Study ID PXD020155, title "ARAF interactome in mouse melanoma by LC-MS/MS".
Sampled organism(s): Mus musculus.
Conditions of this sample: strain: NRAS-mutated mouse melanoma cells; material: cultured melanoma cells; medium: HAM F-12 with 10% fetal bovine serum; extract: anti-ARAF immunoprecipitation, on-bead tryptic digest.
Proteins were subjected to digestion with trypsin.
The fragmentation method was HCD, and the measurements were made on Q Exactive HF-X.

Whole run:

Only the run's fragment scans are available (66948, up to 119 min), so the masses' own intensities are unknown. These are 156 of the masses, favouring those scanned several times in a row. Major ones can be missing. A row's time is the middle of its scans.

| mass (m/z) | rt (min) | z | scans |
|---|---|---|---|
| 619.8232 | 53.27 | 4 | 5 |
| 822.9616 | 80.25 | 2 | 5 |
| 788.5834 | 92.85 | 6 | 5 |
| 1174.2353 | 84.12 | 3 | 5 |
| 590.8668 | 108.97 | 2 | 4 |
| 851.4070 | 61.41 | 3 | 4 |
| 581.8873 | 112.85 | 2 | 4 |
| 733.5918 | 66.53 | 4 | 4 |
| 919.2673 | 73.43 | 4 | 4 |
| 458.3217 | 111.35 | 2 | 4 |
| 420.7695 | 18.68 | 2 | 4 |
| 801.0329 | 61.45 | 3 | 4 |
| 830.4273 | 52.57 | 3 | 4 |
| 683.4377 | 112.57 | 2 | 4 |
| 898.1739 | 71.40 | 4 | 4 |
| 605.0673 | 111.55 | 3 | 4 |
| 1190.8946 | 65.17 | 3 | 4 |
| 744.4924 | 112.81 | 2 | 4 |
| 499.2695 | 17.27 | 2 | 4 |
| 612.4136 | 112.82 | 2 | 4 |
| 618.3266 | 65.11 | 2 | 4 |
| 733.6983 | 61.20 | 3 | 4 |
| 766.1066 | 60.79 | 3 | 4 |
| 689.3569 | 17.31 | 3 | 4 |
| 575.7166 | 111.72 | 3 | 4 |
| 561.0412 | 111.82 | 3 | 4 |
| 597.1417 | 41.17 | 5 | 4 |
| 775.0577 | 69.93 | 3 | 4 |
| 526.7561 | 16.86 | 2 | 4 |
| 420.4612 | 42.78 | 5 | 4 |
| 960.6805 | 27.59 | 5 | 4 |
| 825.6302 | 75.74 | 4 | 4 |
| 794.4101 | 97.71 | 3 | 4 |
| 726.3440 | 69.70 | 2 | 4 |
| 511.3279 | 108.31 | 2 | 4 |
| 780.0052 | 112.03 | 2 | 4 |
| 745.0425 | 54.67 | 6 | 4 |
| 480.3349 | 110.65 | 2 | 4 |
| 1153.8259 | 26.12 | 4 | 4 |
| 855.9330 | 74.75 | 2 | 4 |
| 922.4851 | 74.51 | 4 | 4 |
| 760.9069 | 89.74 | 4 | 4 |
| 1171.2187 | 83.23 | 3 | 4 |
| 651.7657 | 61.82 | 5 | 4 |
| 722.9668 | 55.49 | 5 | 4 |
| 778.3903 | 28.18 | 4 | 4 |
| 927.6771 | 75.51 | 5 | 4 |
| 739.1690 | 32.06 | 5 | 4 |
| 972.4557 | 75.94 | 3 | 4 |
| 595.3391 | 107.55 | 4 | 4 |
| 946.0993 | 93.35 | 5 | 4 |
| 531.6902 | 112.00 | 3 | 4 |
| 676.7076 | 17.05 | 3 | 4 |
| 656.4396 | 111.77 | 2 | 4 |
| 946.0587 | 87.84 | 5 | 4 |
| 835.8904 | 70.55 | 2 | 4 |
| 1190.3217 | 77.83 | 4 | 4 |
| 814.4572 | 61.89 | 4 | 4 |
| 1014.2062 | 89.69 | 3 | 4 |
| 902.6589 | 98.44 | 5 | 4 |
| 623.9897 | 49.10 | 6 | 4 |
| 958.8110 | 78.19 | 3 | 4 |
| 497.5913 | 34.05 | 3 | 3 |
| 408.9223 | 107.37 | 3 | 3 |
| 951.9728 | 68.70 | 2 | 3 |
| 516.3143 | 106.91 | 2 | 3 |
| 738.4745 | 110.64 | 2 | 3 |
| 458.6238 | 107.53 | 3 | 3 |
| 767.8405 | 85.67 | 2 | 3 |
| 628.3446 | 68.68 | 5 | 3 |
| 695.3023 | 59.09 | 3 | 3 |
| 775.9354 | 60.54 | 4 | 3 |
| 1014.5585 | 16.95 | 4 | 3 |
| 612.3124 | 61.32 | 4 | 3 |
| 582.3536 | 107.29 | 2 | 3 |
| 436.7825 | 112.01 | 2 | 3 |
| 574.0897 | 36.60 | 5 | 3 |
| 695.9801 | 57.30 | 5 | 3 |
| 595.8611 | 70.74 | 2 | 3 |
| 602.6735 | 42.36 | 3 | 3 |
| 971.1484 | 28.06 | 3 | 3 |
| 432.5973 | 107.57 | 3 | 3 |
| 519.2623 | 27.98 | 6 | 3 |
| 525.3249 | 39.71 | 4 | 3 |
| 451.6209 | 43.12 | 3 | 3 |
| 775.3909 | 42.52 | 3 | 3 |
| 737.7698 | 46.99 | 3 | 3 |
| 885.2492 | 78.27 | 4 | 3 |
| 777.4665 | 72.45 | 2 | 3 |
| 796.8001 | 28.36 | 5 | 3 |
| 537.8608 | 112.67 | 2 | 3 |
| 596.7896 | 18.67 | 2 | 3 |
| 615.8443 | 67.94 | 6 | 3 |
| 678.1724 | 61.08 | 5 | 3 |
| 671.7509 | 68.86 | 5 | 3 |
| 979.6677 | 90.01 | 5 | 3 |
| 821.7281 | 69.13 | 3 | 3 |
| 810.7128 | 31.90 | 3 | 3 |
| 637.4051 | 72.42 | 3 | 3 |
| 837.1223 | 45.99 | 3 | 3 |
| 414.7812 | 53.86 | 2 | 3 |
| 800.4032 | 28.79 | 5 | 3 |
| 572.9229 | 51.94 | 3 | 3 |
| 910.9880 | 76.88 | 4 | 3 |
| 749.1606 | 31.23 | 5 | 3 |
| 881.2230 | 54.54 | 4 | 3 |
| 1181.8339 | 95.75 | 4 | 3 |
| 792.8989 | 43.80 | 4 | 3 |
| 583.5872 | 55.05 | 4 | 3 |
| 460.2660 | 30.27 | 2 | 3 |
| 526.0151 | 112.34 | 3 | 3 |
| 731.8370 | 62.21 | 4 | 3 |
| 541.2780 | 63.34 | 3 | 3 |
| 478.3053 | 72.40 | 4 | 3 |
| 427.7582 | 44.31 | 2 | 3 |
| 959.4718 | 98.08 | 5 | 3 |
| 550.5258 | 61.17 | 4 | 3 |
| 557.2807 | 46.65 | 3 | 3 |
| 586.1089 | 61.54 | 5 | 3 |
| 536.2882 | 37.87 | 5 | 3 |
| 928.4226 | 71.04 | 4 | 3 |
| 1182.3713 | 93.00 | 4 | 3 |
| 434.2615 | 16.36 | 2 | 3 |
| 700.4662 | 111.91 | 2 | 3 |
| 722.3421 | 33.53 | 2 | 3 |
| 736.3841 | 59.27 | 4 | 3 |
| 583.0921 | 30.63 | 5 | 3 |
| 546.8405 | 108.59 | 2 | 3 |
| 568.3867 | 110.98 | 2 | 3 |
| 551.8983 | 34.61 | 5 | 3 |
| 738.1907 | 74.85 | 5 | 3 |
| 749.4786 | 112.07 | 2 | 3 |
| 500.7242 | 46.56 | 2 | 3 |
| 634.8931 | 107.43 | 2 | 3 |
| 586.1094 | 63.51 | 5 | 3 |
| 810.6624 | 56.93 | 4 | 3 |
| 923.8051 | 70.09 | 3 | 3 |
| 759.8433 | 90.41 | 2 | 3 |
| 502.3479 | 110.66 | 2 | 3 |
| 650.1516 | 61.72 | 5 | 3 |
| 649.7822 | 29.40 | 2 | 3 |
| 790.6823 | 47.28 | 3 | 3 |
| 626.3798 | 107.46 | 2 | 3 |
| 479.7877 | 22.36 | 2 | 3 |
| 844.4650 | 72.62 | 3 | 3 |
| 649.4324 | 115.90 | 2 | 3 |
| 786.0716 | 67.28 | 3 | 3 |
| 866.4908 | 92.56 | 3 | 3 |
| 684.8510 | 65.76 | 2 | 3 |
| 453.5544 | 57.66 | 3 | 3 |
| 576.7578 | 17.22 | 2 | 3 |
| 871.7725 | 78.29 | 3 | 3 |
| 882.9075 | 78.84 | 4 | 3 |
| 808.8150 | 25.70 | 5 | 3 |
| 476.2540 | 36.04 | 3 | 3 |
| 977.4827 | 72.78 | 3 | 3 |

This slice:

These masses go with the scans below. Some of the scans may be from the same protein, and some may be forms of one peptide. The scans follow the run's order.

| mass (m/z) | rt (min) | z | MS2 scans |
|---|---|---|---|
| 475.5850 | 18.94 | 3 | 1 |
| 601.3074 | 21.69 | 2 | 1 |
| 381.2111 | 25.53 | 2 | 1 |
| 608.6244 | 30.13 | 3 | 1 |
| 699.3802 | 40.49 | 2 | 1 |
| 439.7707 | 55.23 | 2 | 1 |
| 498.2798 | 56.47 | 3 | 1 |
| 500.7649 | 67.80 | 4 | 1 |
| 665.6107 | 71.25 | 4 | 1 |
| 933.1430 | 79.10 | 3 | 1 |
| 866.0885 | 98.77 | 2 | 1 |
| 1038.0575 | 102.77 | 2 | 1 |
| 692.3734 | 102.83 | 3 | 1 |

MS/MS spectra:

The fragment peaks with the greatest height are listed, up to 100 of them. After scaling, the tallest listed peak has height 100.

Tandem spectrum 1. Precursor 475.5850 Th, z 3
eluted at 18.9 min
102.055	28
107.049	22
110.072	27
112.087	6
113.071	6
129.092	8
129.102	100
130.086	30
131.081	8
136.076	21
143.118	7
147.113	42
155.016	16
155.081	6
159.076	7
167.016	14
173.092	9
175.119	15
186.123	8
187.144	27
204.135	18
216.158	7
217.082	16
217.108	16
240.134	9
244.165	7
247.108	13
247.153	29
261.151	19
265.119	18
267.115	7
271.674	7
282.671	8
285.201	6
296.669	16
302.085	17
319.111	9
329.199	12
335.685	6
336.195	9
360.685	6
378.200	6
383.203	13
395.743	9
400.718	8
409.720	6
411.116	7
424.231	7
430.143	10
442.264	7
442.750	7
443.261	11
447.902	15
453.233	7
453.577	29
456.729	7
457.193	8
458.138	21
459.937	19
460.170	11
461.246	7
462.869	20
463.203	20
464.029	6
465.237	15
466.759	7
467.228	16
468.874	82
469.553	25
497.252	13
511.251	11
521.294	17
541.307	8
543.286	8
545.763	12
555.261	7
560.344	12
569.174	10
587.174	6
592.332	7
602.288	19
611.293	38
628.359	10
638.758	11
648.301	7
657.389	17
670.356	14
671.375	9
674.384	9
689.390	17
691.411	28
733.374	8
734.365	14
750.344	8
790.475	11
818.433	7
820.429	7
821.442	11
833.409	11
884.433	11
Interpreted peaks: 147.113 y(1) +K; 204.135 y(2) +G; 541.307 y(5) +HSL; 670.356 y(6) +E; 335.685 y(6)++; 833.409 y(7) +Y; 521.294 b(4); 261.151 b(4)++; 592.332 b(5) +A; 296.669 b(5)++; 378.200 b(6)++ +Y; 884.433 b(7) +E; 511.251 b(8)++ +H; 129.102 y(1)-H2O; 130.086 y(1)-NH3; 186.123 y(2)-H2O; 545.763 b(9)-H2O++; 102.055 imm. E; 110.072 imm. H; 112.087 imm. R-NH3; 136.076 imm. Y
Interpretation: LRNHAYEHSLGK
Assignment confidence: 99%
Lower-ranked matches: n/a
Source protein: Perilipin-3 (Plin3, Q9DBG5)

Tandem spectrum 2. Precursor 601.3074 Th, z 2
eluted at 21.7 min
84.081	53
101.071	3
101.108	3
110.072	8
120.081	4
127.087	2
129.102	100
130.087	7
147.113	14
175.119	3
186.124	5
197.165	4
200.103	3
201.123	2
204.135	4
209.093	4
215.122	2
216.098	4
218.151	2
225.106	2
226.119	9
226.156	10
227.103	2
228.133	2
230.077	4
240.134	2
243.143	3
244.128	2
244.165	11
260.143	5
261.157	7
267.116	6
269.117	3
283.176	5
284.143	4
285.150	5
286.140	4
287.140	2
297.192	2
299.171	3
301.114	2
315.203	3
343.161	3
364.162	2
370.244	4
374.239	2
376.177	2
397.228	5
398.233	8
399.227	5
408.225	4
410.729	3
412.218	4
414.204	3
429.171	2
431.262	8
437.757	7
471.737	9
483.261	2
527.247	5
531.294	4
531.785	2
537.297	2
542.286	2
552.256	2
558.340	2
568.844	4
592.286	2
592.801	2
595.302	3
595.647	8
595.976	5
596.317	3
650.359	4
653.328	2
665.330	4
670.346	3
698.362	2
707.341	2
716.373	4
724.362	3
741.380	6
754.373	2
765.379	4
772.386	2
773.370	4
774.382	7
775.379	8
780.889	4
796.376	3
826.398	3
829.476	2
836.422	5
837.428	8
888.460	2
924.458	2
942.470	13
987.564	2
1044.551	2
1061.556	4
Interpreted peaks: 147.113 y(1) +K; 716.373 y(6); 942.470 y(8) +PE; 471.737 y(8)++; 260.143 b(2) +KM; 924.458 b(8); 129.102 y(1)-H2O; 130.087 y(1)-NH3; 698.362 y(6)-H2O; 414.204 y(7)-H2O++; 101.108 a(1); 592.801 precursor-NH3++; 84.081 imm. K-NH3; 110.072 imm. H
Interpretation: KMPEHSTLMK
Assignment confidence: 90%
Lower-ranked matches: n/a
Source protein: Cyclin-dependent kinase 8 (Cdk8, Q8R3L8)

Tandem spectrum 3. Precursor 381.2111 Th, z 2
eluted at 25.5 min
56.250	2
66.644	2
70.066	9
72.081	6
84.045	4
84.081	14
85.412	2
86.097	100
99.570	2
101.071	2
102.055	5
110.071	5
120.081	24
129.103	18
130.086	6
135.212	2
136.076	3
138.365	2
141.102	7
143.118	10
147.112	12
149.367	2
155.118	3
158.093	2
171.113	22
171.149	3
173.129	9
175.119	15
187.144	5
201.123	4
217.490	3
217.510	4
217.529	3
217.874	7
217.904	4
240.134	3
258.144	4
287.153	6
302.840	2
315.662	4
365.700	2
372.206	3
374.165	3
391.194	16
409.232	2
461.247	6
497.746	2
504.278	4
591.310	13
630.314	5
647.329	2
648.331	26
Interpreted peaks: 175.119 y(1) +R; 391.194 y(3) +SE; 504.278 y(4) +L; 591.310 y(5) +S; 648.331 y(6) +G; 171.113 b(2) +LG; 258.144 b(3) +S; 158.093 y(1)-NH3; 374.165 y(3)-NH3; 287.153 y(5)-H2O++; 315.662 y(6)-H2O++; 240.134 b(3)-H2O; 143.118 a(2); 372.206 precursor-H2O++; 173.129 internal SL-CO; 201.123 internal SL; 84.045 imm. E-H2O; 86.097 imm. L/I; 102.055 imm. E
Interpretation: LGSLSER
Assignment confidence: 85%
Lower-ranked matches: n/a
Source protein: Perilipin-3 (Plin3, Q9DBG5)

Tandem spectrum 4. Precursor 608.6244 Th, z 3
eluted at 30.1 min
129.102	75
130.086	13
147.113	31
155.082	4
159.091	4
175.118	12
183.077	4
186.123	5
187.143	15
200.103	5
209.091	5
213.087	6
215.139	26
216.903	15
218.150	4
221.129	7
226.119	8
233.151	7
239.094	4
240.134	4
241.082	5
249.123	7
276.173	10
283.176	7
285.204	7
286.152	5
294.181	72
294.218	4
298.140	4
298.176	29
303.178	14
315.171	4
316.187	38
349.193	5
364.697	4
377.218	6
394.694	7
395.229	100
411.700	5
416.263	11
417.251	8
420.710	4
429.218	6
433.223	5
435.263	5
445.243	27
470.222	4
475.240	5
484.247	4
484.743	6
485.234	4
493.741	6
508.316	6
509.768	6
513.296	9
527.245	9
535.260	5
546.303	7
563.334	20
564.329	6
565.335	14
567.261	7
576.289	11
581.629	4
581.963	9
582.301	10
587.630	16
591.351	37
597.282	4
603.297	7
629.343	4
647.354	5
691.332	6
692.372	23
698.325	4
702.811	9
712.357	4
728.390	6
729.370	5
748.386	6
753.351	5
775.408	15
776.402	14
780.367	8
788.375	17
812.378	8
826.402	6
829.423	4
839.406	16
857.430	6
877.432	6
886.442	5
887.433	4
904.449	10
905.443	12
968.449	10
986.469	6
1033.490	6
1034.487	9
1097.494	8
Interpreted peaks: 147.113 y(1) +K; 576.289 y(5); 691.332 y(6) +D; 788.375 y(7) +P; 394.694 y(7)++; 286.152 b(2) +RE; 433.223 b(3) +F; 546.303 b(4) +L; 647.354 b(5) +T; 776.402 b(6) +E; 905.443 b(7) +E; 1034.487 b(8) +E; 129.102 y(1)-H2O; 130.086 y(1)-NH3; 629.343 b(5)-H2O; 315.171 b(5)-H2O++; 887.433 b(7)-H2O
Interpretation: REFLTEEEPDEKGDK isolated at M+2
Assignment confidence: 90%
Lower-ranked matches: n/a
Source protein: Cyclin-dependent kinase 8 (Cdk8, Q8R3L8)

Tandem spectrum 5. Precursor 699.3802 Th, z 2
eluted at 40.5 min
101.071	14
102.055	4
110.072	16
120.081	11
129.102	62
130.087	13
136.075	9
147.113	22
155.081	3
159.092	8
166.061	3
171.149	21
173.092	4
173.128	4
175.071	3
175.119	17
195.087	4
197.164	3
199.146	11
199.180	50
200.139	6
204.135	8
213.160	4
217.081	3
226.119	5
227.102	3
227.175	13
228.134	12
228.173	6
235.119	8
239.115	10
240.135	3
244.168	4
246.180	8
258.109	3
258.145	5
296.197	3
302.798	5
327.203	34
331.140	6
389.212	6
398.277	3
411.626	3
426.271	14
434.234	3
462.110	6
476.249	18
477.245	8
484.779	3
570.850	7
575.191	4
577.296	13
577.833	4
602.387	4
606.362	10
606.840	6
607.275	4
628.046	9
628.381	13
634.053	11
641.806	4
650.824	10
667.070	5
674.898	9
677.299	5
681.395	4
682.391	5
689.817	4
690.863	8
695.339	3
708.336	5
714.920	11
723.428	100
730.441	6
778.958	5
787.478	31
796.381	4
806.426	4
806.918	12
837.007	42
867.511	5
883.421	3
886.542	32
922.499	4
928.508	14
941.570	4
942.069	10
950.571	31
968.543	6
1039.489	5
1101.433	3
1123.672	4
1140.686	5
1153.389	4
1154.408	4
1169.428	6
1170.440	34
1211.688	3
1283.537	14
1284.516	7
Interpreted peaks: 147.113 y(1) +K; 246.180 y(2) +V; 602.387 y(6); 730.441 y(7) +Q; 867.511 y(8) +H; 968.543 y(9) +T; 484.779 y(9)++; 577.833 y(11)++ +SV; 1211.688 y(12) +G; 331.140 b(3) +WGS; 796.381 b(7); 883.421 b(8) +S; 1039.489 b(10) +VG; 129.102 y(1)-H2O; 130.087 y(1)-NH3; 228.173 y(2)-H2O; 398.277 y(4)-H2O; 690.863 precursor-NH3++; 101.071 imm. Q; 110.072 imm. H; 159.092 imm. W
Interpretation: WGSVTHQSVGLVK
Assignment confidence: 90%
Lower-ranked matches: n/a
Source protein: E3 ubiquitin-protein ligase HERC2 (Herc2, Q4U2R1)

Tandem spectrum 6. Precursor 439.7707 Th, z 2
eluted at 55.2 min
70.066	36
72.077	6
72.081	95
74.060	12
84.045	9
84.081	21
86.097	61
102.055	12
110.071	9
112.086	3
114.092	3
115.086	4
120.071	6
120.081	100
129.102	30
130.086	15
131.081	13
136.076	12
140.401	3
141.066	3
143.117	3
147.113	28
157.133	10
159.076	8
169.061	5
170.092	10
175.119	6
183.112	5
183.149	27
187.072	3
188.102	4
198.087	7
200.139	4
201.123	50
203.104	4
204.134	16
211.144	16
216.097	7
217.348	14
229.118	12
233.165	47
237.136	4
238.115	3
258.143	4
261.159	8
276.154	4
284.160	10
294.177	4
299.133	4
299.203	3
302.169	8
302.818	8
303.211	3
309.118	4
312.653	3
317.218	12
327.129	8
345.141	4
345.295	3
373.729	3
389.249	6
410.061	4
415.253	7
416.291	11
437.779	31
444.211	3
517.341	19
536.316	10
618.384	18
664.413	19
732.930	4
Interpreted peaks: 147.113 y(1) +K; 204.134 y(2) +G; 317.218 y(3) +L; 416.291 y(4) +V; 517.341 y(5) +T; 618.384 y(6) +T; 261.159 b(2) +FL; 129.102 y(1)-H2O; 130.086 y(1)-NH3; 233.165 a(2); 183.112 internal TV-H2O; 201.123 internal TV; 203.104 internal TT; 284.160 internal TTV-H2O; 302.169 internal TTV; 415.253 internal LTTV; 72.081 imm. V; 74.060 imm. T; 84.081 imm. K-NH3; 86.097 imm. L/I; 120.081 imm. F
Interpretation: FLTTVLGK
Assignment confidence: 99%
Lower-ranked matches: n/a
Source protein: SHC-transforming protein 4 (Shc4, Q6S5L9)

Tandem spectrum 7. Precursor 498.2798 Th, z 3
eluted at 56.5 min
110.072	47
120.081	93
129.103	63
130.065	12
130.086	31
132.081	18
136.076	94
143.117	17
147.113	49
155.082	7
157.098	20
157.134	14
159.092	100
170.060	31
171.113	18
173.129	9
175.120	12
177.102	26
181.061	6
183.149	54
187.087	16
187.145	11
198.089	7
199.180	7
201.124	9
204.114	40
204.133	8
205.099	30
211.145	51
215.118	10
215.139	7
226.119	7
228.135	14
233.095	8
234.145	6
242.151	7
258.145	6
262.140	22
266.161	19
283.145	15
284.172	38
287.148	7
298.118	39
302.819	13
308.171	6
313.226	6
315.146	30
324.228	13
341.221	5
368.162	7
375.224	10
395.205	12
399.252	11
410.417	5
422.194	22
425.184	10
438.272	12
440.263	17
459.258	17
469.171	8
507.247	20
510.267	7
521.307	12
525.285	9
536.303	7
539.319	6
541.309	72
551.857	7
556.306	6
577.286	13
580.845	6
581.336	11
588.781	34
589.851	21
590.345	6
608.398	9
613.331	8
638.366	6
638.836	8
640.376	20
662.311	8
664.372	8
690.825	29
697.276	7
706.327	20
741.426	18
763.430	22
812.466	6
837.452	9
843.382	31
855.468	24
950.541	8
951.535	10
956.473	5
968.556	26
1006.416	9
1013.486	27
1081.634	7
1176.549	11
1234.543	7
Interpreted peaks: 147.113 y(1) +K; 284.172 y(2) +H; 440.263 y(4) +GV; 541.309 y(5) +T; 640.376 y(6) +V; 741.426 y(7) +T; 855.468 y(8) +N; 968.556 y(9) +L; 1081.634 y(10) +L; 589.851 y(11)++ +P; 315.146 b(2) +WQ; 525.285 b(4) +PL; 638.366 b(5) +L; 129.103 y(1)-H2O; 130.086 y(1)-NH3; 266.161 y(2)-H2O; 837.452 y(8)-H2O; 950.541 y(9)-H2O; 951.535 y(9)-NH3; 580.845 y(11)-H2O++; 581.336 y(11)-NH3++; 298.118 b(2)-NH3; 287.148 a(2); 258.145 internal VTG; 324.228 internal PLL; 341.221 internal LLN; 395.205 internal TGVH; 438.272 internal PLLN; 539.319 internal PLLNT; 110.072 imm. H; 159.092 imm. W
Interpretation: WQPLLNTVTGVHK
Assignment confidence: 99%
Lower-ranked matches: n/a
Source protein: E3 ubiquitin-protein ligase HERC2 (Herc2, Q4U2R1)
Looks chimeric with: LGFYGLHESDLDK [z=3] - 171.113 b(2); 262.140 y(2); 375.224 y(3); 577.286 y(5); 706.327 y(6); 843.382 y(7); 956.473 y(8); 1013.486 y(9); 1176.549 y(10)

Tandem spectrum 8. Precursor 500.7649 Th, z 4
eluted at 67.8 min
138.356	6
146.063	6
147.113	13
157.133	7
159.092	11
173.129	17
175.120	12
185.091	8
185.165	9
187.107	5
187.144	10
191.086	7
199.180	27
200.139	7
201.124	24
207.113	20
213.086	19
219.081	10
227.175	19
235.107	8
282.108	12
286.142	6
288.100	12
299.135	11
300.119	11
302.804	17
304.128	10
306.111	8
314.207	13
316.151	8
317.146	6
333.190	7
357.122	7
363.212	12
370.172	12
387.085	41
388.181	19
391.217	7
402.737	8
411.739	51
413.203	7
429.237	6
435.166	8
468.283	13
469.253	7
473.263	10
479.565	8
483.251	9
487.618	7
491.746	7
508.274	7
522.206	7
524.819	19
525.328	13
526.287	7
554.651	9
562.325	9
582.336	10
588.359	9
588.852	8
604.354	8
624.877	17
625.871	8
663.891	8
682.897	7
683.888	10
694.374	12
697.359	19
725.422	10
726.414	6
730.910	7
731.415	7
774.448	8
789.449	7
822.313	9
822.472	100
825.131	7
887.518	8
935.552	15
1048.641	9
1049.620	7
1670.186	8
Interpreted peaks: 147.113 y(1) +K; 333.190 y(2) +W; 588.359 y(4) +RV; 725.422 y(5) +H; 363.212 y(5)++; 822.472 y(6) +P; 411.739 y(6)++; 935.552 y(7) +L; 468.283 y(7)++; 1048.641 y(8) +L; 524.819 y(8)++; 624.877 y(10)++ +SL; 730.910 y(12)++ +PD; 487.618 y(12)+++; 774.448 y(13)++ +S; 219.081 b(2) +MS; 306.111 b(3) +S; 288.100 b(3)-H2O; 435.166 b(4)-H2O; 522.206 b(5)-H2O; 191.086 a(2); 282.108 internal SPD-H2O; 300.119 internal SPD; 314.207 internal SLL; 316.151 internal DSL; 391.217 internal PHR; 413.203 internal PDSL; 526.287 internal PDSLL; 159.092 imm. W; 731.415 y(12)++ M+1
Interpretation: MSSFSPDSLLLPHRVWK
Assignment confidence: 99%
Lower-ranked matches: n/a
Source protein: E3 ubiquitin-protein ligase HERC2 (Herc2, Q4U2R1)

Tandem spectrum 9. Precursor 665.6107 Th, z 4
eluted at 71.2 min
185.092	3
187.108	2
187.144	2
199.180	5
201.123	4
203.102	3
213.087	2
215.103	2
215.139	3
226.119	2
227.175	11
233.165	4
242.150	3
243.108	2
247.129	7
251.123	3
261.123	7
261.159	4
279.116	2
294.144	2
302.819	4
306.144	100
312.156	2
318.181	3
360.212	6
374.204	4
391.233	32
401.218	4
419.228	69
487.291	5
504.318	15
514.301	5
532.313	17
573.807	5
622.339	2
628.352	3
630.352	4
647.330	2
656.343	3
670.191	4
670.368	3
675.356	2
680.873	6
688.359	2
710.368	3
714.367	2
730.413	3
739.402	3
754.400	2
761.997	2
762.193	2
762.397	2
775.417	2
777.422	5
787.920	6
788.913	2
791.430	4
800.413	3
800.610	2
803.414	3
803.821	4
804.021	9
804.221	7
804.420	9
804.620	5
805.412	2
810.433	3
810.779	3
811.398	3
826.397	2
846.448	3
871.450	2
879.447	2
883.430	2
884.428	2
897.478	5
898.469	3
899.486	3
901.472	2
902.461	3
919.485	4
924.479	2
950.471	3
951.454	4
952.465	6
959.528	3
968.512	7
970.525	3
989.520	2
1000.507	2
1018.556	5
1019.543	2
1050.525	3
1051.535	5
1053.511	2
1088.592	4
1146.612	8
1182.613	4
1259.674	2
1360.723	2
Interpreted peaks: 791.430 y(7); 919.485 y(8) +Q; 1018.556 y(9) +V; 1146.612 y(11) +GA; 573.807 y(11)++; 1259.674 y(12) +L; 630.352 y(12)++; 1360.723 y(13) +T; 680.873 y(13)++; 730.413 y(14)++ +V; 787.920 y(15)++ +D; 901.472 y(18)++ +GAV; 777.422 y(23)+++; 902.461 y(8)-NH3; 213.087 b(2)-H2O; 312.156 b(3)-H2O; 739.402 b(7)-H2O; 897.478 b(9)-H2O; 898.469 b(9)-NH3; 968.512 b(10)-H2O; 1182.613 b(12)-H2O; 203.102 a(2)
Interpretation: ETVATRVTGAVDVTLGAVQNSVDKTK
Assignment confidence: 90%
Lower-ranked matches: n/a
Source protein: Perilipin-3 (Plin3, Q9DBG5)

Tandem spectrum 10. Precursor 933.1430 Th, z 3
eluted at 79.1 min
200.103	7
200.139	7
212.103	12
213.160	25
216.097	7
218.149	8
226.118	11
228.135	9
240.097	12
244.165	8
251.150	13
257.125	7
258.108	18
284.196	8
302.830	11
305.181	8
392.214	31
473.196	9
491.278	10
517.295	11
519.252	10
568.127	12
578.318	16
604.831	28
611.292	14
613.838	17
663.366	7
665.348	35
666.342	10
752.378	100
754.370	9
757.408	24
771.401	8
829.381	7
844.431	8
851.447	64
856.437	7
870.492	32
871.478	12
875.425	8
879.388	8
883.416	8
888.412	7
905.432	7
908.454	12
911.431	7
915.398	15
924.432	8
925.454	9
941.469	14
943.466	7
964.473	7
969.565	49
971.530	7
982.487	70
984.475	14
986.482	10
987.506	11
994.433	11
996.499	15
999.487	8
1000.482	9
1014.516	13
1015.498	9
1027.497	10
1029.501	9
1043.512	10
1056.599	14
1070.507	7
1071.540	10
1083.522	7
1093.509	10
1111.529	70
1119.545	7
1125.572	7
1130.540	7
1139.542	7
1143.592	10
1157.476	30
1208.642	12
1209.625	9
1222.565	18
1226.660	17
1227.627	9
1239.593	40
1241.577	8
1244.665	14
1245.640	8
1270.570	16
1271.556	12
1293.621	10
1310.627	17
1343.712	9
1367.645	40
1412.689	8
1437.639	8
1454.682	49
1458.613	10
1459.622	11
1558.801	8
Interpreted peaks: 218.149 y(2) +AK; 305.181 y(3) +S; 392.214 y(4) +S; 491.278 y(5) +V; 578.318 y(6) +S; 665.348 y(7) +S; 752.378 y(8) +S; 851.447 y(9) +V; 982.487 y(10) +M; 1111.529 y(11) +E; 1239.593 y(12) +Q; 1310.627 y(13) +A; 1367.645 y(14) +G; 1454.682 y(15) +S; 964.473 y(20)++; 213.160 b(2) +VL; 284.196 b(3) +A; 757.408 b(7); 870.492 b(8) +L; 969.565 b(9) +V; 1056.599 b(10) +S; 1244.665 b(12) +ST; 200.139 y(2)-H2O; 1093.509 y(11)-H2O; 1222.565 y(12)-NH3; 611.292 y(12)-H2O++; 1437.639 y(15)-NH3; 1226.660 b(12)-H2O; 613.838 b(12)-H2O++; 663.366 b(13)-H2O++; 771.401 b(16)-NH3++; 1014.516 b(20)-H2O++; 200.103 internal AQ; 216.097 internal SGA; 240.097 internal QE-H2O; 257.125 internal GAQ; 258.108 internal QE
Interpretation: VLADTKELVSSTVSGAQEMVSSSVSSAK
Assignment confidence: 99%
Lower-ranked matches: n/a
Source protein: Perilipin-3 (Plin3, Q9DBG5)

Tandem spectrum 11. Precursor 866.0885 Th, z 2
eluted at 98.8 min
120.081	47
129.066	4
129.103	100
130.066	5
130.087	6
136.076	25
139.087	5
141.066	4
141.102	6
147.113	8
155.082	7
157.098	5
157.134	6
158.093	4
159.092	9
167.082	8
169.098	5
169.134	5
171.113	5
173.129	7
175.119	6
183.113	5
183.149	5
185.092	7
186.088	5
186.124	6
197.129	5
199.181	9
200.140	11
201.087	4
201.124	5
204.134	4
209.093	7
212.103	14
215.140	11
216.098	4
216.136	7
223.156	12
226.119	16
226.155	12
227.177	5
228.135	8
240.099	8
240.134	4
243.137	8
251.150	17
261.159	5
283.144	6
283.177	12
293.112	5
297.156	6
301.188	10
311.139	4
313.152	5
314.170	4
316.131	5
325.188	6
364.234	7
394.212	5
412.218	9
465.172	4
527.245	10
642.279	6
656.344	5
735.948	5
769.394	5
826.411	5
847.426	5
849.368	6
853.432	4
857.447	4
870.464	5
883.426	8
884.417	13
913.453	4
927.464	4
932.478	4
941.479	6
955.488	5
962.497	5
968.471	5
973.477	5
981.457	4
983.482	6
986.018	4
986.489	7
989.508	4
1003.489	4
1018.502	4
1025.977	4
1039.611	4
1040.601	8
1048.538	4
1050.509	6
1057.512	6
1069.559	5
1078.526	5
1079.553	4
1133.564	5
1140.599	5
Interpreted peaks: none
Interpretation: unknown

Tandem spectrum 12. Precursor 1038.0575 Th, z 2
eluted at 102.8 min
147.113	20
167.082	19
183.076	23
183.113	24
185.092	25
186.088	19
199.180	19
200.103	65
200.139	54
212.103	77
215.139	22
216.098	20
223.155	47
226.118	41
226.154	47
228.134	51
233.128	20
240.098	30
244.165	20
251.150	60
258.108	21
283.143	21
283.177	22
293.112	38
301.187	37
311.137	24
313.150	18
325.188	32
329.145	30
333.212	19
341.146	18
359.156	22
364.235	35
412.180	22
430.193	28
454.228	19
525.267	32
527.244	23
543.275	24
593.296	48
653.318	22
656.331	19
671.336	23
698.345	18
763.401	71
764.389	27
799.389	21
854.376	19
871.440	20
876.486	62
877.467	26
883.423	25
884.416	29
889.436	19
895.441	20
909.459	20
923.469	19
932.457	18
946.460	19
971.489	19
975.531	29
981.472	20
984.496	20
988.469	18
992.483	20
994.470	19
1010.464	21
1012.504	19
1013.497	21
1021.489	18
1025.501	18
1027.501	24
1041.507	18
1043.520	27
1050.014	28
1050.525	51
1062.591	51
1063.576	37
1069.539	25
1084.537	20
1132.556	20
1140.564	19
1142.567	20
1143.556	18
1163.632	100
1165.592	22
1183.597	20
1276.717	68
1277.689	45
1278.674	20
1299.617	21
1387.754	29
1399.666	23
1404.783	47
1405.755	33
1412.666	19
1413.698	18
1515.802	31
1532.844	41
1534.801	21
Interpreted peaks: 147.113 y(1) +K; 333.212 y(3) +SV; 593.296 y(5) +ME; 763.401 y(7) +GL; 876.486 y(8) +L; 1062.591 y(10) +SV; 1163.632 y(11) +T; 1276.717 y(12) +L; 1404.783 y(13) +Q; 1532.844 y(14) +Q; 200.103 b(2) +AQ; 329.145 b(3) +E; 430.193 b(4) +T; 543.275 b(5) +L; 671.336 b(6) +Q; 799.389 b(7) +Q; 1387.754 y(13)-NH3; 1515.802 y(14)-NH3; 183.076 b(2)-NH3; 311.137 b(3)-H2O; 412.180 b(4)-H2O; 525.267 b(5)-H2O; 341.146 internal QET-H2O; 359.156 internal QET
Interpretation: AQETLQQLTSVLGLMESVK
Assignment confidence: 99%
Lower-ranked matches: n/a
Source protein: Perilipin-3 (Plin3, Q9DBG5)

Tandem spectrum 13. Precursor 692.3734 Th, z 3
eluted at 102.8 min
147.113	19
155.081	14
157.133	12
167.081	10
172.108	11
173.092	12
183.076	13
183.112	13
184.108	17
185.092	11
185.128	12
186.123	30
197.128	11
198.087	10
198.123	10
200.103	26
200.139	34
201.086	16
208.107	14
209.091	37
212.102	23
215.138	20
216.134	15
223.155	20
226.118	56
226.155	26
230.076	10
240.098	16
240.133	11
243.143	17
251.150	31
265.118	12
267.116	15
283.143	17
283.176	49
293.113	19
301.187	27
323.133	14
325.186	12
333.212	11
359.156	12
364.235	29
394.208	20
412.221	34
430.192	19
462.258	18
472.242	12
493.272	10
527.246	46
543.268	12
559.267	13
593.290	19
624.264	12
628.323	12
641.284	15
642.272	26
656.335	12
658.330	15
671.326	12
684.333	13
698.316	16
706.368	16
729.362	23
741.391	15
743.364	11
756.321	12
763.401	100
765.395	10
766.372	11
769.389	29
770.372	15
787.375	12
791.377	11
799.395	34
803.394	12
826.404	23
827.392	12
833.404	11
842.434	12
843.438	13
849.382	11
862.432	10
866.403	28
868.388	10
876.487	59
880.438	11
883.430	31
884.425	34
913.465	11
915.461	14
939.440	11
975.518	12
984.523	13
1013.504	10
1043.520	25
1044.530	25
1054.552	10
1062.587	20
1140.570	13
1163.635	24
The same neutral mass as scan 12, in a different charge state and at about the same time. The peaks in common include that scan's b(7), y(1), y(3), y(5), y(7), y(8), y(10) and y(11).
Interpreted peaks: 147.113 y(1) +K; 333.212 y(3) +SV; 462.258 y(4) +E; 593.290 y(5) +M; 706.368 y(6) +L; 763.401 y(7) +G; 876.487 y(8) +L; 1062.587 y(10) +SV; 1163.635 y(11) +T; 200.103 b(2) +AQ; 430.192 b(4) +ET; 543.268 b(5) +L; 671.326 b(6) +Q; 799.395 b(7) +Q; 183.076 b(2)-NH3; 172.108 a(2); 359.156 internal QET; 472.242 internal QETL
Interpretation: AQETLQQLTSVLGLMESVK
Assignment confidence: 99%
Lower-ranked matches: n/a
Source protein: Perilipin-3 (Plin3, Q9DBG5)

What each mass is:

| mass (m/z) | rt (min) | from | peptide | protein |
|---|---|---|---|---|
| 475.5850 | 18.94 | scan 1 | LRNHAYEHSLGK | Plin3 |
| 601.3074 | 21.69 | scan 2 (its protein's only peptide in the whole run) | KMPEHSTLMK | Cdk8 (rests on one peptide) |
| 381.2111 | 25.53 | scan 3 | LGSLSER | Plin3 |
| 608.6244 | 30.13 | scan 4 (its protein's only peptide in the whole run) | REFLTEEEPDEKGDK isolated at M+2 | Cdk8 (rests on one peptide) |
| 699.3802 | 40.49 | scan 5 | WGSVTHQSVGLVK | Herc2 |
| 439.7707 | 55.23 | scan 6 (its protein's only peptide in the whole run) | FLTTVLGK | Shc4 (rests on one peptide) |
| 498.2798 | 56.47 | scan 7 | WQPLLNTVTGVHK | Herc2 |
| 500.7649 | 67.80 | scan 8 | MSSFSPDSLLLPHRVWK | Herc2 |
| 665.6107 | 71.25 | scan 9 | ETVATRVTGAVDVTLGAVQNSVDKTK | Plin3 |
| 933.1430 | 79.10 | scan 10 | VLADTKELVSSTVSGAQEMVSSSVSSAK | Plin3 |
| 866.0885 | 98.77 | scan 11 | not assigned | - |
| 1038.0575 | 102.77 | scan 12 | AQETLQQLTSVLGLMESVK | Plin3 |
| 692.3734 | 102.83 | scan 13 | AQETLQQLTSVLGLMESVK | Plin3 |

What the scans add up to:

- Scans 1, 3, 9, 10, 12 and 13: 5 peptides of Perilipin-3 (Plin3, Q9DBG5). These scans cover residues 117-170, 243-261 and 269-287 of its 437 residues.
- Scans 2 and 4: 2 peptides of Cyclin-dependent kinase 8 (Cdk8, Q8R3L8). These scans cover residues 272-281 and 356-370 of its 464 residues.
- Scans 5, 7 and 8: 3 peptides of E3 ubiquitin-protein ligase HERC2 (Herc2, Q4U2R1). These scans cover residues 1607-1619, 2659-2671 and 4453-4469 of its 4836 residues.